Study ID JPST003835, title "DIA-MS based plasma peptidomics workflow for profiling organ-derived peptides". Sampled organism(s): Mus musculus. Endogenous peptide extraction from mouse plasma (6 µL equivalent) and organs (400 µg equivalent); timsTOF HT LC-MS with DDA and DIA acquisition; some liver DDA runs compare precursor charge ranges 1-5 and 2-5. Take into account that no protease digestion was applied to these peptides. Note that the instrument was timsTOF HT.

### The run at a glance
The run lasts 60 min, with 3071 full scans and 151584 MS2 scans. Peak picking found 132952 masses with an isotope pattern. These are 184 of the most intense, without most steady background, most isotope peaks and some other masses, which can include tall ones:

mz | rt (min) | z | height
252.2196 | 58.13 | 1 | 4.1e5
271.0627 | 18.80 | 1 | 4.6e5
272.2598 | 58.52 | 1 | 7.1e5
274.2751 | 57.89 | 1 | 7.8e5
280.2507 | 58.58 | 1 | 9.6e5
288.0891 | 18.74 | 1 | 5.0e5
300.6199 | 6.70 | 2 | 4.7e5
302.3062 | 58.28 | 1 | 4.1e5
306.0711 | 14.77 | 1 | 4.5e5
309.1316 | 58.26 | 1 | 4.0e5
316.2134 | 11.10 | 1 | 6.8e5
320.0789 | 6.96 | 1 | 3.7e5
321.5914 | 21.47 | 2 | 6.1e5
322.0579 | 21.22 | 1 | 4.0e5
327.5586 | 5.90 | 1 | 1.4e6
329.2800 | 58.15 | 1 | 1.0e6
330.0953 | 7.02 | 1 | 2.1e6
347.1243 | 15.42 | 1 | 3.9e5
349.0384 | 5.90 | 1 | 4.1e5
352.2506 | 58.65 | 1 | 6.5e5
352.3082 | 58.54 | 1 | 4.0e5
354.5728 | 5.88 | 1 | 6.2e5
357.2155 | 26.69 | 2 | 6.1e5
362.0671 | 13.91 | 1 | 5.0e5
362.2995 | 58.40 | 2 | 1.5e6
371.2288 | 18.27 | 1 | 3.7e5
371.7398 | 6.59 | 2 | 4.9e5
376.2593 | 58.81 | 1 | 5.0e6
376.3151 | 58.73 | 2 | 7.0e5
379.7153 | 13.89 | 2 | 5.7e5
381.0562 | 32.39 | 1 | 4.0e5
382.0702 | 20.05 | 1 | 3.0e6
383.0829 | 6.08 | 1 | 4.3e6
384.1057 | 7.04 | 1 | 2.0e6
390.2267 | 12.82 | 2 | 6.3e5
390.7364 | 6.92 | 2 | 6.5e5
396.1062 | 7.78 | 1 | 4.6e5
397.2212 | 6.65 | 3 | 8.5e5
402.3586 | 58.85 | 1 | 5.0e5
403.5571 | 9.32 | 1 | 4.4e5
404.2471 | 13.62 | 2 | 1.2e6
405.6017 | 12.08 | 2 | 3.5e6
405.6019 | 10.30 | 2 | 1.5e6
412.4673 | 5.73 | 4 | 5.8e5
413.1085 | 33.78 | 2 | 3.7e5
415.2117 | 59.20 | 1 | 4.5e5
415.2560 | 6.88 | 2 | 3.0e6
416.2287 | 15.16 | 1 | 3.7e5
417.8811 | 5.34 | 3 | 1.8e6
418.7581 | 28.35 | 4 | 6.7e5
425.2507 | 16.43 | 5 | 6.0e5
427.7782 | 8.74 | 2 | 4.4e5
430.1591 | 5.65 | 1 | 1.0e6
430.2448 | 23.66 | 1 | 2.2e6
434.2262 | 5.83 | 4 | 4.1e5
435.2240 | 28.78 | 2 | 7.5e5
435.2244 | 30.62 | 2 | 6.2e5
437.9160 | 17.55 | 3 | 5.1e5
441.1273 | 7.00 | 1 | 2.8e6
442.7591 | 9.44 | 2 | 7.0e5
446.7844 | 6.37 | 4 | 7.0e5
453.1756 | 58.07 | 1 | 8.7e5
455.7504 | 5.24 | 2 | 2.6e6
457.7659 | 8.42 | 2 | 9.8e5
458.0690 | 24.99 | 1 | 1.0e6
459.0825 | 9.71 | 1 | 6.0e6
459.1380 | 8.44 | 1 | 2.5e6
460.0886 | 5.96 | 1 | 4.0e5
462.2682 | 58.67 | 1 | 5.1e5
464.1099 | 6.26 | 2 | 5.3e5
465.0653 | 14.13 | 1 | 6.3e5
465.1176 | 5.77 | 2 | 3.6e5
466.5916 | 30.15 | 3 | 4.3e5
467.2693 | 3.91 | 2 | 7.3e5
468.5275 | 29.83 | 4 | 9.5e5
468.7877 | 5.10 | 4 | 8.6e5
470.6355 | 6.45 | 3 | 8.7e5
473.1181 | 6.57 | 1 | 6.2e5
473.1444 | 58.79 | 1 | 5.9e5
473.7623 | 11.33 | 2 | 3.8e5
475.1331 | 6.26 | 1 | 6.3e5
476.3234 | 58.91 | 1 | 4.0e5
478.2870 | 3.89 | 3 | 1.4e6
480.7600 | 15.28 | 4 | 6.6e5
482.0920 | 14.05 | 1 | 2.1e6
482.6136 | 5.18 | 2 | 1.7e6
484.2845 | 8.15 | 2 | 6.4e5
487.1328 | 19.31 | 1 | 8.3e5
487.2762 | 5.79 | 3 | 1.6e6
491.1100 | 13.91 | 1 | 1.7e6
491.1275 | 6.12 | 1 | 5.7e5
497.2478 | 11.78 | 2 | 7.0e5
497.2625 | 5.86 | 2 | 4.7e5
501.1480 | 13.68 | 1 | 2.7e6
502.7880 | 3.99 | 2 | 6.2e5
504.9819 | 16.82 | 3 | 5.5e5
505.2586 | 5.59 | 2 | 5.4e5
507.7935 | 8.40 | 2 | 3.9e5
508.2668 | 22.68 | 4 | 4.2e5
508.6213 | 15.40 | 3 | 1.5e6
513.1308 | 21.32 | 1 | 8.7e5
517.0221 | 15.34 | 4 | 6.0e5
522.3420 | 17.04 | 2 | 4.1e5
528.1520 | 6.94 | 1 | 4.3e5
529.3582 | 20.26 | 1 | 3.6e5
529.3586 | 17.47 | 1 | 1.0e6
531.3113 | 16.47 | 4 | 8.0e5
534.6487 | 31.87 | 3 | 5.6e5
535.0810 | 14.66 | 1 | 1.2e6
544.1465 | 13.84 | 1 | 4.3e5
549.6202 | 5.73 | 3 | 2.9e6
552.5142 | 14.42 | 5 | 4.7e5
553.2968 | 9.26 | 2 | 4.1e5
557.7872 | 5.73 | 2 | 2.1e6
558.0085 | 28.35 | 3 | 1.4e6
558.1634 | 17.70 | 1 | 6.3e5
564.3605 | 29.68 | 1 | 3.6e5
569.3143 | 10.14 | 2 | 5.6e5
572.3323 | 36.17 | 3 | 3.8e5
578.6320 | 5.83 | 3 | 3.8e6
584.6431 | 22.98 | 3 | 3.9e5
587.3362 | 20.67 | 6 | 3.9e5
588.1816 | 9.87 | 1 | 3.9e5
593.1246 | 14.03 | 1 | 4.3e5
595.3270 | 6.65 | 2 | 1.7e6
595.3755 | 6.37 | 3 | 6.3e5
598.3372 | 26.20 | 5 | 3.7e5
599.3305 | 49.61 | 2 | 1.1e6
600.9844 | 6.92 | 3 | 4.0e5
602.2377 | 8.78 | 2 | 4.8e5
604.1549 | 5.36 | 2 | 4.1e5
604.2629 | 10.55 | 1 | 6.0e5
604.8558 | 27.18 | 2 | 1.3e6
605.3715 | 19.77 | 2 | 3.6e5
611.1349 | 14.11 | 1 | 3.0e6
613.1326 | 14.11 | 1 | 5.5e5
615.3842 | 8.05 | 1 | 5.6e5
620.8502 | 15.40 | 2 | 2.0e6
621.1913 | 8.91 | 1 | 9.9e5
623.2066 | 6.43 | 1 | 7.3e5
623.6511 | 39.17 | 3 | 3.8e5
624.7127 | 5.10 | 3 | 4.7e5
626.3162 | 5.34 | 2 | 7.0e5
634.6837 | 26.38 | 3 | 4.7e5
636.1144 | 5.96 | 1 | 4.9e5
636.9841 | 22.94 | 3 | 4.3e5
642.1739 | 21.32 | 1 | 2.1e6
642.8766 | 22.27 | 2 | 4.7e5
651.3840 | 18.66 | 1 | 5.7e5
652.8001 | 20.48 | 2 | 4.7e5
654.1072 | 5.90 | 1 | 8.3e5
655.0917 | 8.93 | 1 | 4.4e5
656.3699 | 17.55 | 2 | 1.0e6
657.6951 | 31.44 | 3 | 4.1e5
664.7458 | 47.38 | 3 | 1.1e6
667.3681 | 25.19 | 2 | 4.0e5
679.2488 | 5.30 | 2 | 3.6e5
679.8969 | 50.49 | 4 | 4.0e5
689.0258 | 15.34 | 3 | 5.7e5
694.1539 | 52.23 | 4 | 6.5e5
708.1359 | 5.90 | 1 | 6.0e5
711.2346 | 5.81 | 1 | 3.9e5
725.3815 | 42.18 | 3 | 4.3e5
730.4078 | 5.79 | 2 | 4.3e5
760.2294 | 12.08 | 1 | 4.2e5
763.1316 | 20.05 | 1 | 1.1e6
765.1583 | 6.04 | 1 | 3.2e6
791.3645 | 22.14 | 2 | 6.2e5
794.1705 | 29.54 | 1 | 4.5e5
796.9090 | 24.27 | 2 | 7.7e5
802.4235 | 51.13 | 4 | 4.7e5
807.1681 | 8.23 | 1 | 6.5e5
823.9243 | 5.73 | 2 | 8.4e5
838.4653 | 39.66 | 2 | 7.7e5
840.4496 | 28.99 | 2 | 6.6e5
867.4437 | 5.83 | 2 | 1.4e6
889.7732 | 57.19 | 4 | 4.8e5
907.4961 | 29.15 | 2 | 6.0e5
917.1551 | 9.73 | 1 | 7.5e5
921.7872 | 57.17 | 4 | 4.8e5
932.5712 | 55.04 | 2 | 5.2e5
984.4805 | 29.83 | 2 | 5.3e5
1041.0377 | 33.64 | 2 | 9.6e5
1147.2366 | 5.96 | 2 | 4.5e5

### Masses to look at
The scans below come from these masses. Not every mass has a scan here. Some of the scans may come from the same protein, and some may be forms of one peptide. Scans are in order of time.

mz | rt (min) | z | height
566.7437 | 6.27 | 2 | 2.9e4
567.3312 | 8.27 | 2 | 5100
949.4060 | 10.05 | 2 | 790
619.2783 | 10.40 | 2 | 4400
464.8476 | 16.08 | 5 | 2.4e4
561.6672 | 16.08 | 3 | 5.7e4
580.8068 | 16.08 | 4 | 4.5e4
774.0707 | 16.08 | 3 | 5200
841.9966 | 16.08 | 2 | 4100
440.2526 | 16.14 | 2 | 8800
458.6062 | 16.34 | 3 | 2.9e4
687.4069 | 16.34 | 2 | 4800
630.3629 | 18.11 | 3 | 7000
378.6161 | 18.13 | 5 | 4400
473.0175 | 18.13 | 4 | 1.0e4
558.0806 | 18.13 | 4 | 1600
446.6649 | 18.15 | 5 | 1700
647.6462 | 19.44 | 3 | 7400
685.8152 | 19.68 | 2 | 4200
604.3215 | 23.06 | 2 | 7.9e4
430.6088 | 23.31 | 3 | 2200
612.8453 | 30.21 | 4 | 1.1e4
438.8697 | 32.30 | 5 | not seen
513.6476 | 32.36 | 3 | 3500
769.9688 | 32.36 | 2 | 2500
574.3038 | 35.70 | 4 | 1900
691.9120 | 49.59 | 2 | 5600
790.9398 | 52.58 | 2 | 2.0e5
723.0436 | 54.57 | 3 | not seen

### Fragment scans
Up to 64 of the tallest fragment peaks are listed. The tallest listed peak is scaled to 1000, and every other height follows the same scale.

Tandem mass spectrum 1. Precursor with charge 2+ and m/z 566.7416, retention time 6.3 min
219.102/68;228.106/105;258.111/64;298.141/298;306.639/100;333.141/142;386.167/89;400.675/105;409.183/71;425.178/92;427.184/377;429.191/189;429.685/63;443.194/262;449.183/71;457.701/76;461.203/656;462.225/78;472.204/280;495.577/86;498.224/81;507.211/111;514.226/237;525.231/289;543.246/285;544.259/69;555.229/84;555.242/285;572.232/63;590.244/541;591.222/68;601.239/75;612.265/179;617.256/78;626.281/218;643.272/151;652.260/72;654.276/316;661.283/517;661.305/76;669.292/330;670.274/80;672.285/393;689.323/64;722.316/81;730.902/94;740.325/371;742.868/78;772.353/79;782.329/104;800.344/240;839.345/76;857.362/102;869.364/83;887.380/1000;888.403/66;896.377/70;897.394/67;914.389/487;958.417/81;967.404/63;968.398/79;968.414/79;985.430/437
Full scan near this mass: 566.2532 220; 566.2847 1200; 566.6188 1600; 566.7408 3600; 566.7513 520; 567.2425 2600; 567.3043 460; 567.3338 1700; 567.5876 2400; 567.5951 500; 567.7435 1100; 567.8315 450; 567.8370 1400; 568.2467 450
ID: SSAPEAEQGGAE, 99%
Protein: Y-box-binding protein 1 (Ybx1, P62960)
Peak identities: y_2 (219.102), y_3-H2O (258.111), int APE (298.141), y_4 (333.141), int AEQG (386.167), int PEAE (427.184), y_5-H2O (443.194), y_5 (461.203), b_5 (472.204), b_6-H2O (525.231), b_6 (543.246), int PEAEQ (555.242), y_6-H2O (572.232), y_6 (590.244), int PEAEQG (612.265), y_7-H2O (643.272), b_7-H2O (654.276), y_7 (661.283), b_7 (672.285), a_8 (772.353), b_8-H2O (782.329), b_8 (800.344), b_9-H2O (839.345), b_9 (857.362), y_9-H2O (869.364), y_9 (887.380), b_10-H2O (896.377), b_10 (914.389), y_10 (958.417), b_11-H2O (967.404), b_11-NH3 (968.398), b_11 (985.430)

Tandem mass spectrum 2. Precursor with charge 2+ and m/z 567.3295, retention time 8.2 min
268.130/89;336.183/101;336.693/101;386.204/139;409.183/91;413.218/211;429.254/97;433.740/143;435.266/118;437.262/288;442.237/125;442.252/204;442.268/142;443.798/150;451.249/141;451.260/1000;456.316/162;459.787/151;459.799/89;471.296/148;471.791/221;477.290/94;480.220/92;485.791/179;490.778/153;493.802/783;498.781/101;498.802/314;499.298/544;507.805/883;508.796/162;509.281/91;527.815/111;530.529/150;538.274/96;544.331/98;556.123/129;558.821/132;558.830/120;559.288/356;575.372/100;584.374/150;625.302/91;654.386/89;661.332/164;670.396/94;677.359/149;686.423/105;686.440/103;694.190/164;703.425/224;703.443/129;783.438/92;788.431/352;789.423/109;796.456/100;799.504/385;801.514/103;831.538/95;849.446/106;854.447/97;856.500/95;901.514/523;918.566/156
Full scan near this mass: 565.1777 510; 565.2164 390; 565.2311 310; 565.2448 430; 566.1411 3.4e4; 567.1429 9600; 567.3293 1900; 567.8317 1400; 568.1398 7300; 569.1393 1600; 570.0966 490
ID: TNSKQTKLLT, 99%
Protein: AP-3 complex subunit beta-1 (Ap3b1, Q9Z1T1) (or a close relative)
Peak identities: b_7-NH3²⁺ (386.204), b_4-H2O (413.218), b_8-H2O²⁺ (442.252), b_8²⁺ (451.260), y_4-H2O (456.316), y_8²⁺ (459.787), int QTKL (471.296), b_9-H2O²⁺ (498.802), b_9-NH3²⁺ (499.298), b_9²⁺ (507.805), p-NH3²⁺ (558.821), b_5 (559.288), y_5 (575.372), y_6-NH3 (686.423), y_6 (703.443), b_7 (788.431), y_7 (831.538), b_8 (901.514), y_8 (918.566)

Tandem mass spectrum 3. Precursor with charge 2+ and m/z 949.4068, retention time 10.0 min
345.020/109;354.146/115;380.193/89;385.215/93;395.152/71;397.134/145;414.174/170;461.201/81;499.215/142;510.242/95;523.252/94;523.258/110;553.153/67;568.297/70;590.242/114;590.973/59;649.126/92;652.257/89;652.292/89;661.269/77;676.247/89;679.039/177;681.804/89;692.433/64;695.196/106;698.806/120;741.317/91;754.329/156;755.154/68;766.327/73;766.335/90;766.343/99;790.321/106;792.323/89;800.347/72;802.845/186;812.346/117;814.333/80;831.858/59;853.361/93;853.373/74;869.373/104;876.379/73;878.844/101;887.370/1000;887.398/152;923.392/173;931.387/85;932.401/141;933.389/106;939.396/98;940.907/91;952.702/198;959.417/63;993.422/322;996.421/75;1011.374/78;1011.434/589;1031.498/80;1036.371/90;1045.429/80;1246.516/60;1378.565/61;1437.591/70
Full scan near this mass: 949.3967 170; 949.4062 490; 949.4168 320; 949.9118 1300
Against scan 1, this peptide measures about 765.33 Da heavier. Recurring here: that scan's y_5, y_6, y_7 and y_9. Shifted by that mass: that scan's b_7 to 1437.591 (b_15 here).
ID: AADPPAENSSAPEAEQGGAE, 90%
Protein: Y-box-binding protein 1 (Ybx1, P62960)
Peak identities: y_5 (461.201), int PAENS (499.215), b_6 (523.252), y_6 (590.242), b_7 (652.292), y_7 (661.269), b_8 (766.335), y_8 (790.321), b_9 (853.373), y_9-H2O (869.373), y_9 (887.370), b_11-H2O (993.422), b_11 (1011.434), y_11 (1045.429), y_13 (1246.516), b_15 (1437.591)

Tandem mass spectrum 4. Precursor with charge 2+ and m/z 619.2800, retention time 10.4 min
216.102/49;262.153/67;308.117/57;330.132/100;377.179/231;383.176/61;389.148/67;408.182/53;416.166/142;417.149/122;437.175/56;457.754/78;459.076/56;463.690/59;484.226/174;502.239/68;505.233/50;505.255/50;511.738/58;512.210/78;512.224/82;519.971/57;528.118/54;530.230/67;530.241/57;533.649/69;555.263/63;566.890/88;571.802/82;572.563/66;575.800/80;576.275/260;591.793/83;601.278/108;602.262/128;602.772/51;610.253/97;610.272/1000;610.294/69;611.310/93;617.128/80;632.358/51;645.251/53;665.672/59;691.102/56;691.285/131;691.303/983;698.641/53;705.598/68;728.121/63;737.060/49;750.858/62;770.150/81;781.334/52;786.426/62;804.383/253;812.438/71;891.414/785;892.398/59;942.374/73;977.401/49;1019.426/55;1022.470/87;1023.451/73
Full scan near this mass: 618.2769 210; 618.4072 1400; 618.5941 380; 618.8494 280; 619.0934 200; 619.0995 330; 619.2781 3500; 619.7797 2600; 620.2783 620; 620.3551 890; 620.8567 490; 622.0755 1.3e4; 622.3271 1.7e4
ID: QSMSIDAQDSR, 99%
Protein: Cordon-bleu protein-like 1 (Cobll1, Q3UMF0)
Peak identities: y_2 (262.153), y_3 (377.179), b_4-H2O (416.166), b_4-NH3 (417.149), y_4 (505.233), y_9²⁺ (511.738), b_5-NH3 (530.230), y_5 (576.275), p-H2O²⁺ (610.272), b_6-NH3 (645.251), y_6 (691.303), y_7 (804.383), y_8 (891.414), y_9 (1022.470)

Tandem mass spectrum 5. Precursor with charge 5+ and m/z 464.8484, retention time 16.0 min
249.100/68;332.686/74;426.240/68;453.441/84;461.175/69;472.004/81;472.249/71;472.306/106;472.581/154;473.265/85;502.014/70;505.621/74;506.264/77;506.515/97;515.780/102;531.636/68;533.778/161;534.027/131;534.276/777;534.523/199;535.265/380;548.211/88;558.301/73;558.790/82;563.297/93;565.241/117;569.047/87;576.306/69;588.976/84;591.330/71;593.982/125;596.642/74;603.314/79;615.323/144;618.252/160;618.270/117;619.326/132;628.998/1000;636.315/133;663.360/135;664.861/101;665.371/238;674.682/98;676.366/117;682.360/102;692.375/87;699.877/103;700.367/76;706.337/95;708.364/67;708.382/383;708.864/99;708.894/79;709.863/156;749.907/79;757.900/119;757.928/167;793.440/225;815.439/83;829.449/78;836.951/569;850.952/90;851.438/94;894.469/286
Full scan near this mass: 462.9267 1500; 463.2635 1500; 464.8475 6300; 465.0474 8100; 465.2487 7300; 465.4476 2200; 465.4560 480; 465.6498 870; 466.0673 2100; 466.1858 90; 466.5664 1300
ID: GIQHPDSAVSFRYKAKSWRS, 99%
Protein: Cytochrome P450 7B1 (Cyp7b1, Q60991)
Peak identities: y_19⁵⁺ (453.441), y_11³⁺ (472.581), y_12³⁺ (505.621), y_4 (535.265), y_14³⁺ (558.301), y_9²⁺ (591.330), y_15³⁺ (596.642), y_16³⁺ (628.998), y_5 (663.360), y_10²⁺ (664.861), y_17³⁺ (674.682), y_11-NH3²⁺ (699.877), y_11²⁺ (708.382), y_12²⁺ (757.928), y_13²⁺ (793.440), y_14²⁺ (836.951), y_15²⁺ (894.469)

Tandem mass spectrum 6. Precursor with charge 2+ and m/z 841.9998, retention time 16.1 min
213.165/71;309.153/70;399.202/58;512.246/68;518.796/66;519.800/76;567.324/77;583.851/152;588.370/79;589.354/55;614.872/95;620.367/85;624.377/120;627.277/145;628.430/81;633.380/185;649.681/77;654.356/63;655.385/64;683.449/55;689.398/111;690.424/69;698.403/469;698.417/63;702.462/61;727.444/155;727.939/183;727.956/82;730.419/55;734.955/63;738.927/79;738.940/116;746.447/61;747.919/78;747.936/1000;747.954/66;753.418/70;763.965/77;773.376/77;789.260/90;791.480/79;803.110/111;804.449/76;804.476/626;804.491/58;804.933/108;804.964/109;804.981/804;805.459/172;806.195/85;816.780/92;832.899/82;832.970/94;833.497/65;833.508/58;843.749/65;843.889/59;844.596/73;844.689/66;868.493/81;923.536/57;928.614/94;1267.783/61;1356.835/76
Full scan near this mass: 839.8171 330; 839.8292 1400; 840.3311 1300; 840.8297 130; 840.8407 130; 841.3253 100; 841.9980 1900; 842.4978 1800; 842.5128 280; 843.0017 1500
ID: SAAPAGGDKKVIATKVLG, 99%
Protein: Y-box-binding protein 1 (Ybx1, P62960)
Peak identities: b_4-H2O (309.153), b_7 (512.246), y_6 (588.370), b_8 (627.277), y_7-H2O (683.449), b_15-H2O²⁺ (689.398), b_15²⁺ (698.403), y_15²⁺ (727.444), y_15²⁺ M+1 (727.939), b_16-H2O²⁺ (738.927), b_16²⁺ (747.936), b_17²⁺ (804.476), y_9 (928.614), y_13-H2O (1267.783), y_14 (1356.835)

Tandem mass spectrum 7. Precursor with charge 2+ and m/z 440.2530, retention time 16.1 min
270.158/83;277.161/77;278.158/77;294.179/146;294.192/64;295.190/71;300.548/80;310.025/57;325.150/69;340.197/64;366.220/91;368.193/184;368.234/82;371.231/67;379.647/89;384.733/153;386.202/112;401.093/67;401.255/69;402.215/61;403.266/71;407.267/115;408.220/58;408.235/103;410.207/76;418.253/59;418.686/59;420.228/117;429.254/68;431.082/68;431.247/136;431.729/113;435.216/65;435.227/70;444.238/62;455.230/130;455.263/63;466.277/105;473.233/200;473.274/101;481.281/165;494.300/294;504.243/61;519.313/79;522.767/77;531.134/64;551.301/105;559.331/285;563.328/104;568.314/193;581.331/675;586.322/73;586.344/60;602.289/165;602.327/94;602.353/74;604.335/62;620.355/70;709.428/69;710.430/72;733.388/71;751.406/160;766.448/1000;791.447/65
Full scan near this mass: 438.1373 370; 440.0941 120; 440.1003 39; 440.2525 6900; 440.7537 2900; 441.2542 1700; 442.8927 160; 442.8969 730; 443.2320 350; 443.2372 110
ID: (ac)-AGKSSLFK, 99%
Protein: Ras-related protein Rab-9A (Rab9a, Q9R0M6)
Peak identities: y_2 (294.179), b_4-H2O (368.193), b_4 (386.202), y_3 (407.267), p-H2O²⁺ (431.247), int SSLF (435.227), b_5-H2O (455.230), b_5 (473.233), y_4 (494.300), y_5-H2O (563.328), b_6-H2O (568.314), y_5 (581.331), b_6 (586.322), y_6 (709.428), b_7 (733.388), y_7 (766.448)

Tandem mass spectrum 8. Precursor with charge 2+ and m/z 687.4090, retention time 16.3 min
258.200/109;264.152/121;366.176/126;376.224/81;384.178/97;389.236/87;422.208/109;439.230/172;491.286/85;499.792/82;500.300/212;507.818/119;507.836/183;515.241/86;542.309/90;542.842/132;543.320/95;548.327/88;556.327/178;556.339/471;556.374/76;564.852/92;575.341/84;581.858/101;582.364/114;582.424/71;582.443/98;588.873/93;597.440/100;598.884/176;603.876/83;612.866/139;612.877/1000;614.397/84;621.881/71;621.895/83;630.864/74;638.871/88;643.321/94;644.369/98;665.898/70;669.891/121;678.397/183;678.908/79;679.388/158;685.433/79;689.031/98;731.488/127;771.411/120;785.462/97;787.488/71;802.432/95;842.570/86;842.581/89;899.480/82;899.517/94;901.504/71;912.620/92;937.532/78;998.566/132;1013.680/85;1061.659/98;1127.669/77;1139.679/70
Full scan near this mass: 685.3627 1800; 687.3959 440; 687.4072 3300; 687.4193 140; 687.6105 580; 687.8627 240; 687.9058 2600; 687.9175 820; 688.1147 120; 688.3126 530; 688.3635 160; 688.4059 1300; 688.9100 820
ID: PNTAMKKKVLLM, 99%
Protein: Ras-related GTP-binding protein A (Rraga, Q80X95)
Peak identities: b_4-H2O (366.176), y_3 (376.224), b_9-NH3²⁺ (491.286), b_9²⁺ (499.792), b_10²⁺ (556.339), y_10²⁺ (581.858), y_10²⁺ M+1 (582.364), b_11-H2O²⁺ (603.876), b_11²⁺ (612.877), y_11²⁺ (638.871), b_6 (643.321), p-H2O²⁺ (678.397), y_6 (731.488), b_7 (771.411), y_7-NH3 (842.570), b_8 (899.517), b_9 (998.566), y_9 (1061.659)

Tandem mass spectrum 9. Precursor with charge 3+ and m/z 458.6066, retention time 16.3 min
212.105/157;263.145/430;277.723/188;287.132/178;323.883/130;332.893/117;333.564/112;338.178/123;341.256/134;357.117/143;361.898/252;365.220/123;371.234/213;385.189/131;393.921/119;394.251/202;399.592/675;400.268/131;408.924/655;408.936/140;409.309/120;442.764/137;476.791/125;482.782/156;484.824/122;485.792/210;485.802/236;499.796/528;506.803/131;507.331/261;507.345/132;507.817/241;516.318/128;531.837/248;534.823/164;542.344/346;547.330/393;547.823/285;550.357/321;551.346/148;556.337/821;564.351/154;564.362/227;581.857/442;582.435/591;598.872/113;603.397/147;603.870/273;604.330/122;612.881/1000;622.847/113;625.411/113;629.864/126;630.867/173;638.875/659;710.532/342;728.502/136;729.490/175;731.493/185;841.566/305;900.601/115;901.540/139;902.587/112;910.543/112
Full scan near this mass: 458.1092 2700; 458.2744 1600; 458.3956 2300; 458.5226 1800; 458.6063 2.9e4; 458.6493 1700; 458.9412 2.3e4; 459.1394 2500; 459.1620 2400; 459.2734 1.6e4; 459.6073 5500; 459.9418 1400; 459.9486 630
Same neutral mass as scan 8, in a different charge state and at about the same time. The peaks in common include that scan's b_9²⁺, b_10²⁺, b_11²⁺, y_6, y_10²⁺ and y_11²⁺.
ID: PNTAMKKKVLLM, 99%
Protein: Ras-related GTP-binding protein A (Rraga, Q80X95)
Peak identities: b_2 (212.105), y_2 (263.145), int KVL (341.256), b_9²⁺ (499.796), b_10-H2O²⁺ (547.330), b_10-NH3²⁺ (547.823), b_10²⁺ (556.337), y_10²⁺ (581.857), y_5 (603.397), b_11-H2O²⁺ (603.870), b_11²⁺ (612.881), y_11-H2O²⁺ (629.864), y_11²⁺ (638.875), y_6 (731.493)

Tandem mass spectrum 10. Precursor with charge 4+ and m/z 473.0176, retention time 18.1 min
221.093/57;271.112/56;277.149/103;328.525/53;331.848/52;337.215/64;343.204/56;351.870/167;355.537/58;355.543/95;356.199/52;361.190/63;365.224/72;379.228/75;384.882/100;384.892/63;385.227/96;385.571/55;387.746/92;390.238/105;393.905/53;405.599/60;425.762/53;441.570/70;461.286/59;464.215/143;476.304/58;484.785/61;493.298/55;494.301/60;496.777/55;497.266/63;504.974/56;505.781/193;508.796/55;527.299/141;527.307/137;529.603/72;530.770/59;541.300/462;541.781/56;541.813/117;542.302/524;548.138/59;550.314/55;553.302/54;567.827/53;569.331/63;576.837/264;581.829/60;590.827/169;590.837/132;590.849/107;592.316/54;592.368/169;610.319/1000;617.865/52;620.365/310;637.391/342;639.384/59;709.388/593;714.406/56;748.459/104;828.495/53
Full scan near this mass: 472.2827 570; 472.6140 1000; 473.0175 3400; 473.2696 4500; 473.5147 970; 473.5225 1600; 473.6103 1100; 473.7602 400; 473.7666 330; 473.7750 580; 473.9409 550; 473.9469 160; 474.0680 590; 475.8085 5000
ID: HRINVKFDAVVGYKDK, 99%
Protein: Estradiol 17-beta-dehydrogenase 11 (Hsd17b11, Q9EQ06)
Peak identities: int GY (221.093), y_4²⁺ (277.149), y_3 (390.238), int GYKD (464.215), b_8-H2O²⁺ (496.777), b_8-NH3²⁺ (497.266), b_8²⁺ (505.781), b_9²⁺ (541.300), y_4 (553.302), b_10-H2O²⁺ (581.829), b_10²⁺ (590.837), y_5-H2O (592.316), a_5 (592.368), y_5 (610.319), b_5 (620.365), y_6 (709.388), b_6 (748.459)

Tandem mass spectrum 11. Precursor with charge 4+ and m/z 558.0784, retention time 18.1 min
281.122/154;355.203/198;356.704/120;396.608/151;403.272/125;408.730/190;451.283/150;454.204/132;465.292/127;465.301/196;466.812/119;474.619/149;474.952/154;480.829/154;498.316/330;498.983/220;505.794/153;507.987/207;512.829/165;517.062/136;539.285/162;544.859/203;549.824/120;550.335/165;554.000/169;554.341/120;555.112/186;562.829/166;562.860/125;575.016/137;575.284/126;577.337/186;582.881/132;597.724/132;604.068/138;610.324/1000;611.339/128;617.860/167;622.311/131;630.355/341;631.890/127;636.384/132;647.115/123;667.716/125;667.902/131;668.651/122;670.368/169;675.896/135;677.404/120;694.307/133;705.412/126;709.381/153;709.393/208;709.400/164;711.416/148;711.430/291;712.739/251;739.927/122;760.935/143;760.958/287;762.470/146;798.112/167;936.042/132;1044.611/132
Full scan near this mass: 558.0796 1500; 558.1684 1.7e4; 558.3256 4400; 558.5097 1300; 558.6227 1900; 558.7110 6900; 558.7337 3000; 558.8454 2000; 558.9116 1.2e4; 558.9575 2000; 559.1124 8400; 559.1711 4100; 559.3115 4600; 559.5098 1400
Compared with scan 10, the neutral mass is about 340.24 Da heavier. Shared peaks include that scan's y_5 and y_6. Moved by the same mass, divided by the ion's charge: scan 10's b_9²⁺ to 711.416 (b_12²⁺ here), b_10²⁺ to 760.958 (b_13²⁺ here).
ID: VLKHRINVKFDAVVGYKDK, 90%
Protein: Estradiol 17-beta-dehydrogenase 11 (Hsd17b11, Q9EQ06)
Peak identities: y_6²⁺ (355.203), b_12³⁺ (474.619), b_12³⁺ M+1 (474.952), b_9²⁺ (544.859), y_5 (610.324), y_16³⁺ (630.355), y_6 (709.393), b_12²⁺ (711.416), b_13²⁺ (760.958)

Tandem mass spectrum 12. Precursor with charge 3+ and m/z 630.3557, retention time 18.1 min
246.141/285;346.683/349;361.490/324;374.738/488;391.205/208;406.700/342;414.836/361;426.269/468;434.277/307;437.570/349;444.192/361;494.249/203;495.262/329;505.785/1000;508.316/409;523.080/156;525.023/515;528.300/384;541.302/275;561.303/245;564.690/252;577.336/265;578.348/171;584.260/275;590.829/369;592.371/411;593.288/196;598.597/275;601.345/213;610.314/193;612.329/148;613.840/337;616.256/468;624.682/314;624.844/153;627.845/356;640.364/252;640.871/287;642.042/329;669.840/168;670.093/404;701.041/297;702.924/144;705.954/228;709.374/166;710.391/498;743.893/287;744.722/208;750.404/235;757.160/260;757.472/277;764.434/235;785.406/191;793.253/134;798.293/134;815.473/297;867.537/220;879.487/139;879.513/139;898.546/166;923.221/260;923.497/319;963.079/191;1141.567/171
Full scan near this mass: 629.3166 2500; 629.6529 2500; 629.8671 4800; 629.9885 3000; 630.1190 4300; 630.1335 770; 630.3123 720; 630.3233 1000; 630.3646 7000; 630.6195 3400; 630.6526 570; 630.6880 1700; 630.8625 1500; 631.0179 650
Same neutral mass as scan 10, at another charge and at about the same time. The peaks in common include that scan's b_8²⁺, b_9²⁺, b_10²⁺, y_5 and y_6.
ID: HRINVKFDAVVGYKDK, 90%
Protein: Estradiol 17-beta-dehydrogenase 11 (Hsd17b11, Q9EQ06)
Peak identities: y_6-NH3²⁺ (346.683), b_6²⁺ (374.738), b_8²⁺ (505.785), b_9²⁺ (541.302), b_10²⁺ (590.829), y_5-NH3 (593.288), y_5 (610.314), p-NH3³⁺ (624.682), b_11²⁺ (640.364), b_11²⁺ M+1 (640.871), y_6 (709.374), b_13²⁺ (750.404), y_8 (879.487), y_10 (1141.567)

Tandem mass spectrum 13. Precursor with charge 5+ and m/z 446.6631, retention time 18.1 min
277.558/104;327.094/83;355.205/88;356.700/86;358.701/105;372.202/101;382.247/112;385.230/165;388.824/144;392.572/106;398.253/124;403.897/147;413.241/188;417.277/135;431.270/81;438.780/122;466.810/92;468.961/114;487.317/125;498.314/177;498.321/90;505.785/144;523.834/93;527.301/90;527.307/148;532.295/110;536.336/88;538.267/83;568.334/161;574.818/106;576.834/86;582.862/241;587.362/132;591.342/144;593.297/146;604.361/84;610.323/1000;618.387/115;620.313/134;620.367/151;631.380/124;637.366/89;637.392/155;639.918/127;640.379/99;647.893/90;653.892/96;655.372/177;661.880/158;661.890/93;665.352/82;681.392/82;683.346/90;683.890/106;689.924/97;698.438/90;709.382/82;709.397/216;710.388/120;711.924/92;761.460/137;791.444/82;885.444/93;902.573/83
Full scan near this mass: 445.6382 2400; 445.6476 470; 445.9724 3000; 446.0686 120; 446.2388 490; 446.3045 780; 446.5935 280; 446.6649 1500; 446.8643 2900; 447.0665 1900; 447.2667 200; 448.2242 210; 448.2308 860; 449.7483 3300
The same neutral mass as scan 11, in a different charge state and at about the same time. Shared peaks include that scan's y_5, y_6 and y_6²⁺.
ID: VLKHRINVKFDAVVGYKDK, 60%
Protein: Estradiol 17-beta-dehydrogenase 11 (Hsd17b11, Q9EQ06), if the peptide is right
Peak identities: y_6²⁺ (355.205), b_7²⁺ (431.270), b_9-NH3²⁺ (536.336), y_5-NH3 (593.297), y_5 (610.323), b_10²⁺ (618.387), y_6 (709.382), y_7-NH3 (791.444)

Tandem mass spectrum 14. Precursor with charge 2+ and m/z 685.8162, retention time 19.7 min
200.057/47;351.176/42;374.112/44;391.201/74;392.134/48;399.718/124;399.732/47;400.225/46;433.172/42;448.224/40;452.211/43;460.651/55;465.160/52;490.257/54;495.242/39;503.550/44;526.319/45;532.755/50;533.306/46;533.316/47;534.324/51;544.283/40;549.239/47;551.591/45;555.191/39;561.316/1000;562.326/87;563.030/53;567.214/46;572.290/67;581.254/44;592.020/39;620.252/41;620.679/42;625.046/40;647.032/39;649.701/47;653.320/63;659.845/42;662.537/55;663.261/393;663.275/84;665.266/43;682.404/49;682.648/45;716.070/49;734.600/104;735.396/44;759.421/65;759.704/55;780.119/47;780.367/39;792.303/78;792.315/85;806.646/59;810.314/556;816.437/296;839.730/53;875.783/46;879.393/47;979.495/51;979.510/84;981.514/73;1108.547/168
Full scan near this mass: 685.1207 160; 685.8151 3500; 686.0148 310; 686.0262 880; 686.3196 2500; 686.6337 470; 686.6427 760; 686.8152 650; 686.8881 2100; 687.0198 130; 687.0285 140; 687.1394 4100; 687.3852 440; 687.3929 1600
ID: HVNPLPTGYEDE, 99%
Protein: Cytochrome c oxidase subunit 6A1, mitochondrial (Cox6a1, P43024)
Peak identities: b_3 (351.176), y_3-H2O (374.112), y_3 (392.134), b_8-H2O²⁺ (399.718), b_4 (448.224), int GYED (465.160), b_9²⁺ (490.257), a_5 (533.316), b_5-NH3 (544.283), y_4 (555.191), b_5 (561.316), int PTGYED (663.261), b_7 (759.421), y_7-H2O (792.303), y_7 (810.314), b_8 (816.437), b_9 (979.495), b_10 (1108.547)

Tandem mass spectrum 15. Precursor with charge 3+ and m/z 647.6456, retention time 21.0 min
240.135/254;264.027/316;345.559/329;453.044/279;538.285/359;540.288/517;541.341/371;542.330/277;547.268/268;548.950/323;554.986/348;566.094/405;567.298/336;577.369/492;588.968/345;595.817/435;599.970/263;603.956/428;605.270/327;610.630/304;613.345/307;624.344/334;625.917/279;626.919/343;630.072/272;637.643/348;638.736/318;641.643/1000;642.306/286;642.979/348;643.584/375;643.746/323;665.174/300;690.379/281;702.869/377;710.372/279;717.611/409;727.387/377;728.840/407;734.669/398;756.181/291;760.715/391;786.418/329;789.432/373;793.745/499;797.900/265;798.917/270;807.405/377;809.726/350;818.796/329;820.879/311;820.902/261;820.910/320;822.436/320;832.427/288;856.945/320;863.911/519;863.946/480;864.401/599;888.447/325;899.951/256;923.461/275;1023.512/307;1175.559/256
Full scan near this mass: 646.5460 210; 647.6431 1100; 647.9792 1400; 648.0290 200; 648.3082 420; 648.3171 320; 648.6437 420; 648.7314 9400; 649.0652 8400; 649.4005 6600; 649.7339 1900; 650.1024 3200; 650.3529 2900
ID: not identified

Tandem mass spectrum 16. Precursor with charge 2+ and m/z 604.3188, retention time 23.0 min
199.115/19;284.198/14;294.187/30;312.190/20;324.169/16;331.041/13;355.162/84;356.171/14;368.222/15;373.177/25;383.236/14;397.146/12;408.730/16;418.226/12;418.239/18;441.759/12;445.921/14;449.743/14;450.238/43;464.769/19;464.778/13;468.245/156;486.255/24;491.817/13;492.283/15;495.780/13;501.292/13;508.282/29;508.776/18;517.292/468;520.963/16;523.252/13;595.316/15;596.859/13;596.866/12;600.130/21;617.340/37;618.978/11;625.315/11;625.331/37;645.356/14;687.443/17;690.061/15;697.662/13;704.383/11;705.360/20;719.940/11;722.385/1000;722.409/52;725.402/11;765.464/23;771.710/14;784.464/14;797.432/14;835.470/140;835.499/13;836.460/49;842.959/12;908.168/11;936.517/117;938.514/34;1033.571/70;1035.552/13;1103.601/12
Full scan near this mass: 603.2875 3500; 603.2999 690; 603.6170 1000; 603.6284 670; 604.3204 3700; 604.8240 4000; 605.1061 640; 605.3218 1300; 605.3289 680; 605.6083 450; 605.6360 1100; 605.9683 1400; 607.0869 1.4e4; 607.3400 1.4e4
ID: SSPTIPSRLYS, 99%
Protein: Cytochrome b-c1 complex subunit 9 (Uqcr10, Q8R1I1)
Peak identities: b_4-H2O (355.162), b_4 (373.177), y_7²⁺ (418.239), b_5-H2O (468.245), b_5 (486.255), y_9-H2O²⁺ (508.282), y_9-NH3²⁺ (508.776), y_9²⁺ (517.292), p-H2O²⁺ (595.316), int PSRLY (617.340), y_5 (625.331), y_6-NH3 (705.360), y_6 (722.385), y_7 (835.470), y_8 (936.517), y_9 (1033.571)

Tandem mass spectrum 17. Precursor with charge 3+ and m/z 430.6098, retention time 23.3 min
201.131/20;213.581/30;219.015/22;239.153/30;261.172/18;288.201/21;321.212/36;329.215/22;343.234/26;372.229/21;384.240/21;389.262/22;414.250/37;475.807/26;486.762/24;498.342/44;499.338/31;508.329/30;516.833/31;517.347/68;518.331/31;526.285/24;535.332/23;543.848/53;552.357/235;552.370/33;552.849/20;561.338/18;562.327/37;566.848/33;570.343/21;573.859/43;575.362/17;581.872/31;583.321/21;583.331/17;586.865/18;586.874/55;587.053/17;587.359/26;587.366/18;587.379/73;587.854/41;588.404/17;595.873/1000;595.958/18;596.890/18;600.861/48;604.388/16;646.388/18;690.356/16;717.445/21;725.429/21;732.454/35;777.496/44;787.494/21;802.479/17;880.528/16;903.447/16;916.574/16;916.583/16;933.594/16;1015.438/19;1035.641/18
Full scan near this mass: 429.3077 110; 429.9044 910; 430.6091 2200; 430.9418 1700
ID: VSAVRFLKTLR, 99%
Protein: Carnitine O-palmitoyltransferase 2, mitochondrial (Cpt2, P52825)
Peak identities: y_2 (288.201), int LKT (343.234), y_3-NH3 (372.229), y_4-H2O (499.338), y_8-NH3²⁺ (508.329), y_8²⁺ (516.833), y_4 (517.347), y_9-NH3²⁺ (543.848), y_9²⁺ (552.357), y_10-H2O²⁺ (586.865), y_10-NH3²⁺ (587.359), y_10²⁺ (595.873), y_6 (777.496), y_7-NH3 (916.574), y_7 (933.594)

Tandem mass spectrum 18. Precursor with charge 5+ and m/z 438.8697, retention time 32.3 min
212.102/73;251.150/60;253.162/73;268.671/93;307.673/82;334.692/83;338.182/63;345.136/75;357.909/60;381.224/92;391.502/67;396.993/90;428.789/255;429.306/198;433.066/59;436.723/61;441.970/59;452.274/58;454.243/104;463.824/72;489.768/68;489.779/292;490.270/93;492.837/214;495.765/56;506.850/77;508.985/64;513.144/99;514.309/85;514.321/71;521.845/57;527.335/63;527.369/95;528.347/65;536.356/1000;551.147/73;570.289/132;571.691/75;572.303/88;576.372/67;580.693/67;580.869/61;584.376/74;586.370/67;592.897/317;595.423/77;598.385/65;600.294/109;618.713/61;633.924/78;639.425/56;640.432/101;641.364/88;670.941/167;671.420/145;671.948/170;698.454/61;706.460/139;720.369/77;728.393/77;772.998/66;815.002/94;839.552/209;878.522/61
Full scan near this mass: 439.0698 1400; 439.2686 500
ID: HISPKSEAGVISKSLVRLLR, 99%
Protein: AP-3 complex subunit beta-1 (Ap3b1, Q9Z1T1)
Peak identities: b_2 (251.150), b_3 (338.182), y_9³⁺ (357.909), y_7²⁺ (428.789), b_9²⁺ (454.243), y_8²⁺ (492.837), y_14³⁺ (514.321), y_9²⁺ (536.356), int PKSEAG (570.289), y_10-NH3²⁺ (584.376), y_10²⁺ (592.897), y_11-NH3²⁺ (633.924), y_5-NH3 (639.425), y_12²⁺ (670.941), y_13²⁺ (706.460), y_7-NH3 (839.552)

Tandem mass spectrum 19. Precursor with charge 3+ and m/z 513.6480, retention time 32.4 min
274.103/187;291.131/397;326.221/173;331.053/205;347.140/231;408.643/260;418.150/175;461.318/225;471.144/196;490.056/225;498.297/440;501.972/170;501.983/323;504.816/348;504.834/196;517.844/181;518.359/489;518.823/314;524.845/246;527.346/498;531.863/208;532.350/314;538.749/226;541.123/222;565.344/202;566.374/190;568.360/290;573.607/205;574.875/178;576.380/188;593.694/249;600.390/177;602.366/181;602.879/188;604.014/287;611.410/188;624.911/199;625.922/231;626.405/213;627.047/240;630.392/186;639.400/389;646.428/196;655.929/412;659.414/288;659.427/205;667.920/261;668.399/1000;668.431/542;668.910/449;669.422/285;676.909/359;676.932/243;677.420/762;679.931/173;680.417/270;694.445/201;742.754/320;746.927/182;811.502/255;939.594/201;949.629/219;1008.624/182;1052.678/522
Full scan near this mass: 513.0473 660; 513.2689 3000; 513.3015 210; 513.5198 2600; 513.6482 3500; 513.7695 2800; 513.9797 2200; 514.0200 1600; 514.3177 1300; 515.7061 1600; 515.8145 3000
ID: SVLLRELKPVLSQG, 99%
Protein: AP-3 complex subunit beta-1 (Ap3b1, Q9Z1T1)
Peak identities: y_3-NH3 (274.103), y_3 (291.131), b_9²⁺ (518.823), b_10²⁺ (568.360), b_11²⁺ (624.911), b_12-H2O²⁺ (659.414), y_12-H2O²⁺ (667.920), y_12-NH3²⁺ (668.399), b_12²⁺ (668.431), y_12²⁺ (676.909), b_6-H2O (680.417), b_7 (811.502), b_8 (939.594)

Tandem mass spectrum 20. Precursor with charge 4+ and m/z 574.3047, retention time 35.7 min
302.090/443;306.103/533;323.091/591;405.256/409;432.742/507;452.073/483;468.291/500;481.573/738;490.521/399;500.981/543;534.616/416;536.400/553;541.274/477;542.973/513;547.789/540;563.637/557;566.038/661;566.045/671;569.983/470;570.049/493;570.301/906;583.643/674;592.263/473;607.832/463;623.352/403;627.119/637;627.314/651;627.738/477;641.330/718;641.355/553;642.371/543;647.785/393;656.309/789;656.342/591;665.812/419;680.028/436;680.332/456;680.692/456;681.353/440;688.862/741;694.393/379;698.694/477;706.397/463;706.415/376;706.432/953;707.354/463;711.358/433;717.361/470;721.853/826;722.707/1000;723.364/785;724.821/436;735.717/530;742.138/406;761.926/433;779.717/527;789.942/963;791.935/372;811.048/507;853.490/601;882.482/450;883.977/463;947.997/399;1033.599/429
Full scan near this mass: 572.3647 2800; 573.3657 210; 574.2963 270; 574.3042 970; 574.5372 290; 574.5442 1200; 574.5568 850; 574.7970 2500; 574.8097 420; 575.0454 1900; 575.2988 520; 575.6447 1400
ID: KEAAMGQGFDRHLFALRYLA, 90%
Protein: Carnitine O-palmitoyltransferase 2, mitochondrial (Cpt2, P52825)
Peak identities: p-NH3⁴⁺ (570.049), p-NH3⁴⁺ M+1 (570.301), b_12-NH3²⁺ (656.309), y_6 (706.432), y_19³⁺ (722.707), b_19³⁺ (735.717), y_13²⁺ (789.942), y_7 (853.490), y_15²⁺ (882.482), y_16²⁺ (947.997)

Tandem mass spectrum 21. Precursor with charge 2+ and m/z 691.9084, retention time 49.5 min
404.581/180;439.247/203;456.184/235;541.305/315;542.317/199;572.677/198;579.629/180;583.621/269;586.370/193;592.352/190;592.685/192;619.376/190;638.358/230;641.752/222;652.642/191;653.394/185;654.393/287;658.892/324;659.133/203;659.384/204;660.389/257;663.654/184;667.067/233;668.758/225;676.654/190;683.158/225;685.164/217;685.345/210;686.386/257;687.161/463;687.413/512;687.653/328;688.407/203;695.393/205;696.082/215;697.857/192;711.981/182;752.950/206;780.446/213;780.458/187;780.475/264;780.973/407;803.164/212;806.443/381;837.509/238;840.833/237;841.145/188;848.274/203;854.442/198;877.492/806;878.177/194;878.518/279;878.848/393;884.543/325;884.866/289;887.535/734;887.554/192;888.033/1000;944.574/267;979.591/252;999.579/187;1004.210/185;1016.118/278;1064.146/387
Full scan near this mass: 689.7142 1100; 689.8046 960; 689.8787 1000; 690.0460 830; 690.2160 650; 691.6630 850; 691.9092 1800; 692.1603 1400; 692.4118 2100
ID: unassigned

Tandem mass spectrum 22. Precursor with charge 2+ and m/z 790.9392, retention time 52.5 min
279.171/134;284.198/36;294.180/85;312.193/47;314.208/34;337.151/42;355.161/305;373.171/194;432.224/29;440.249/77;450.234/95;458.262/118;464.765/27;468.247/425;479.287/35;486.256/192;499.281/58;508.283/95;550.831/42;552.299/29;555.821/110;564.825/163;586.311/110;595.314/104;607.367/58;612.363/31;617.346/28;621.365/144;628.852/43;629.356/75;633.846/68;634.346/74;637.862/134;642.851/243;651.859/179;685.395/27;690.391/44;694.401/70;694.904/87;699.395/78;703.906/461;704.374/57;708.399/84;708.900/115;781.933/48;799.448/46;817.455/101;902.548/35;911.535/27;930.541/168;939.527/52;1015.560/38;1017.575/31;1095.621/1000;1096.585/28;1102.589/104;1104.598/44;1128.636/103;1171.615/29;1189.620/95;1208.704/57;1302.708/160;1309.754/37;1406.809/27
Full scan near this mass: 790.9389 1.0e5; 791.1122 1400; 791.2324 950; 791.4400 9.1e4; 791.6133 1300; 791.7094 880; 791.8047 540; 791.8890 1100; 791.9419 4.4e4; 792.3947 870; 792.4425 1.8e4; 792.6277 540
Relative to scan 16, the neutral mass is about 373.24 Da heavier. The peaks in common include that scan's b_4 and b_5. Shifted by that mass, divided by the ion's charge: that scan's y_6 to 1095.621 (y_9 here), y_7 to 1208.704 (y_10 here), y_8 to 1309.754 (y_11 here), y_9 to 1406.809 (y_12 here), y_9²⁺ to 703.906 (y_12²⁺ here).
ID: SSPTIPSRLYSLLF, 99%
Protein: Cytochrome b-c1 complex subunit 9 (Uqcr10, Q8R1I1)
Peak identities: y_2 (279.171), int PTI-H2O (294.180), int PTI (312.193), int SLL (314.208), b_4-H2O (355.161), b_4 (373.171), a_5 (458.262), b_5-H2O (468.247), y_4 (479.287), b_5 (486.256), b_11-H2O²⁺ (586.311), b_11²⁺ (595.314), b_12-H2O²⁺ (642.851), b_12²⁺ (651.859), y_12-H2O²⁺ (694.904), b_13-H2O²⁺ (699.395), y_12²⁺ (703.906), int PSRLYS (704.374), b_13²⁺ (708.399), b_13²⁺ M+1 (708.900), p-H2O²⁺ (781.933), y_7 (911.535), b_9 (939.527), y_9 (1095.621), b_10 (1102.589), b_11-H2O (1171.615), b_11 (1189.620), y_10 (1208.704), b_12 (1302.708), y_11 (1309.754), y_12 (1406.809)

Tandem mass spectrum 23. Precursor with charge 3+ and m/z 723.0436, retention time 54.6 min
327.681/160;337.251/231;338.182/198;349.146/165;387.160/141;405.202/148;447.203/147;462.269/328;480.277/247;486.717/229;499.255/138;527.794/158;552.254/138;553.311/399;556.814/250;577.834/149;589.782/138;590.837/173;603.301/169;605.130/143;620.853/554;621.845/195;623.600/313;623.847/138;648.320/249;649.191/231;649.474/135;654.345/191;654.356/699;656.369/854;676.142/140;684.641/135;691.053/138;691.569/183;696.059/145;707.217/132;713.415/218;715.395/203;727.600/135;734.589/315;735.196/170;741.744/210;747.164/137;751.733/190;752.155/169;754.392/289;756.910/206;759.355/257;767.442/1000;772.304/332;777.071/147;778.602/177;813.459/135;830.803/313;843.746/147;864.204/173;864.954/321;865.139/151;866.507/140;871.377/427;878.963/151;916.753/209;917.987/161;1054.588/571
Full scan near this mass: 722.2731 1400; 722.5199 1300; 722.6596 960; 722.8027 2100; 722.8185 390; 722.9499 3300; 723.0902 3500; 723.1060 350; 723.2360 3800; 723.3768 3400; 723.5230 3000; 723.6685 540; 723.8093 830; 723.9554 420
ID: not identified

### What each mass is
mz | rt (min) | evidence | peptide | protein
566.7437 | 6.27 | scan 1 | SSAPEAEQGGAE | Ybx1
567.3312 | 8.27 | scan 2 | TNSKQTKLLT | Ap3b1 (or a close relative)
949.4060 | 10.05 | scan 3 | AADPPAENSSAPEAEQGGAE | Ybx1
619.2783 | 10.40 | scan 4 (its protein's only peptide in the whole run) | QSMSIDAQDSR | Cobll1 (rests on one peptide)
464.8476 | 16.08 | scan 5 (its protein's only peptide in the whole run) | GIQHPDSAVSFRYKAKSWRS | Cyp7b1 (rests on one peptide)
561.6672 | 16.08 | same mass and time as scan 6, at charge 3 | SAAPAGGDKKVIATKVLG | Ybx1
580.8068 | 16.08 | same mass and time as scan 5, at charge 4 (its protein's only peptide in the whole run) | GIQHPDSAVSFRYKAKSWRS | Cyp7b1 (rests on one peptide)
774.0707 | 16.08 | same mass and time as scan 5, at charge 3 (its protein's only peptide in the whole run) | GIQHPDSAVSFRYKAKSWRS | Cyp7b1 (rests on one peptide)
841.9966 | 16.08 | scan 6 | SAAPAGGDKKVIATKVLG | Ybx1
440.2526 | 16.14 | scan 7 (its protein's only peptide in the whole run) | (ac)-AGKSSLFK | Rab9a (rests on one peptide)
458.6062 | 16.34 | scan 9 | PNTAMKKKVLLM | Rraga
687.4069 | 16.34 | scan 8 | PNTAMKKKVLLM | Rraga
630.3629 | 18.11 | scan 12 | HRINVKFDAVVGYKDK | Hsd17b11
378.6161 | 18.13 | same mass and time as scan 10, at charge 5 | HRINVKFDAVVGYKDK | Hsd17b11
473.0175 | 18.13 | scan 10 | HRINVKFDAVVGYKDK | Hsd17b11
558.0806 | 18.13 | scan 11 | VLKHRINVKFDAVVGYKDK | Hsd17b11
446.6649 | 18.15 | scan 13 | VLKHRINVKFDAVVGYKDK (uncertain) | Hsd17b11, if the peptide is right
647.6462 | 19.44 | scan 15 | not assigned | -
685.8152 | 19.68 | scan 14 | HVNPLPTGYEDE | Cox6a1
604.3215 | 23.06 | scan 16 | SSPTIPSRLYS | Uqcr10
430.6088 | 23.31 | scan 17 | VSAVRFLKTLR | Cpt2
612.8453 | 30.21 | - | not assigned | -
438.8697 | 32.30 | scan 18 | HISPKSEAGVISKSLVRLLR | Ap3b1
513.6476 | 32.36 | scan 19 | SVLLRELKPVLSQG | Ap3b1
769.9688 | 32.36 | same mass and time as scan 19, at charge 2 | SVLLRELKPVLSQG | Ap3b1
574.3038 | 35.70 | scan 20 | KEAAMGQGFDRHLFALRYLA | Cpt2
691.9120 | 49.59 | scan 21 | not assigned | -
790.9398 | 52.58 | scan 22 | SSPTIPSRLYSLLF | Uqcr10
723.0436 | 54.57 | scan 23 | not assigned | -

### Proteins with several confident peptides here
- Scans 1, 3 and 6: 3 peptides of Y-box-binding protein 1 (Ybx1, P62960). These scans cover residues 42-59 and 303-322 of its 322 residues.
- Scans 2, 18 and 19: 3 peptides of AP-3 complex subunit beta-1 (Ap3b1, Q9Z1T1). These scans cover residues 326-345, 547-556 and 1092-1105 of its 1105 residues. 1 of the peptides could also come from a close relative.
- Scans 10, 11 and 12: 2 peptides of Estradiol 17-beta-dehydrogenase 11 (Hsd17b11, Q9EQ06). These scans cover residues 280-298 of its 298 residues. Scan 13 may belong here too.
- Scans 16 and 22: 2 peptides of Cytochrome b-c1 complex subunit 9 (Uqcr10, Q8R1I1). These scans cover residues 2-15 of its 64 residues.
- Scans 17 and 20: 2 peptides of Carnitine O-palmitoyltransferase 2, mitochondrial (Cpt2, P52825). These scans cover residues 157-167 and 544-563 of its 658 residues.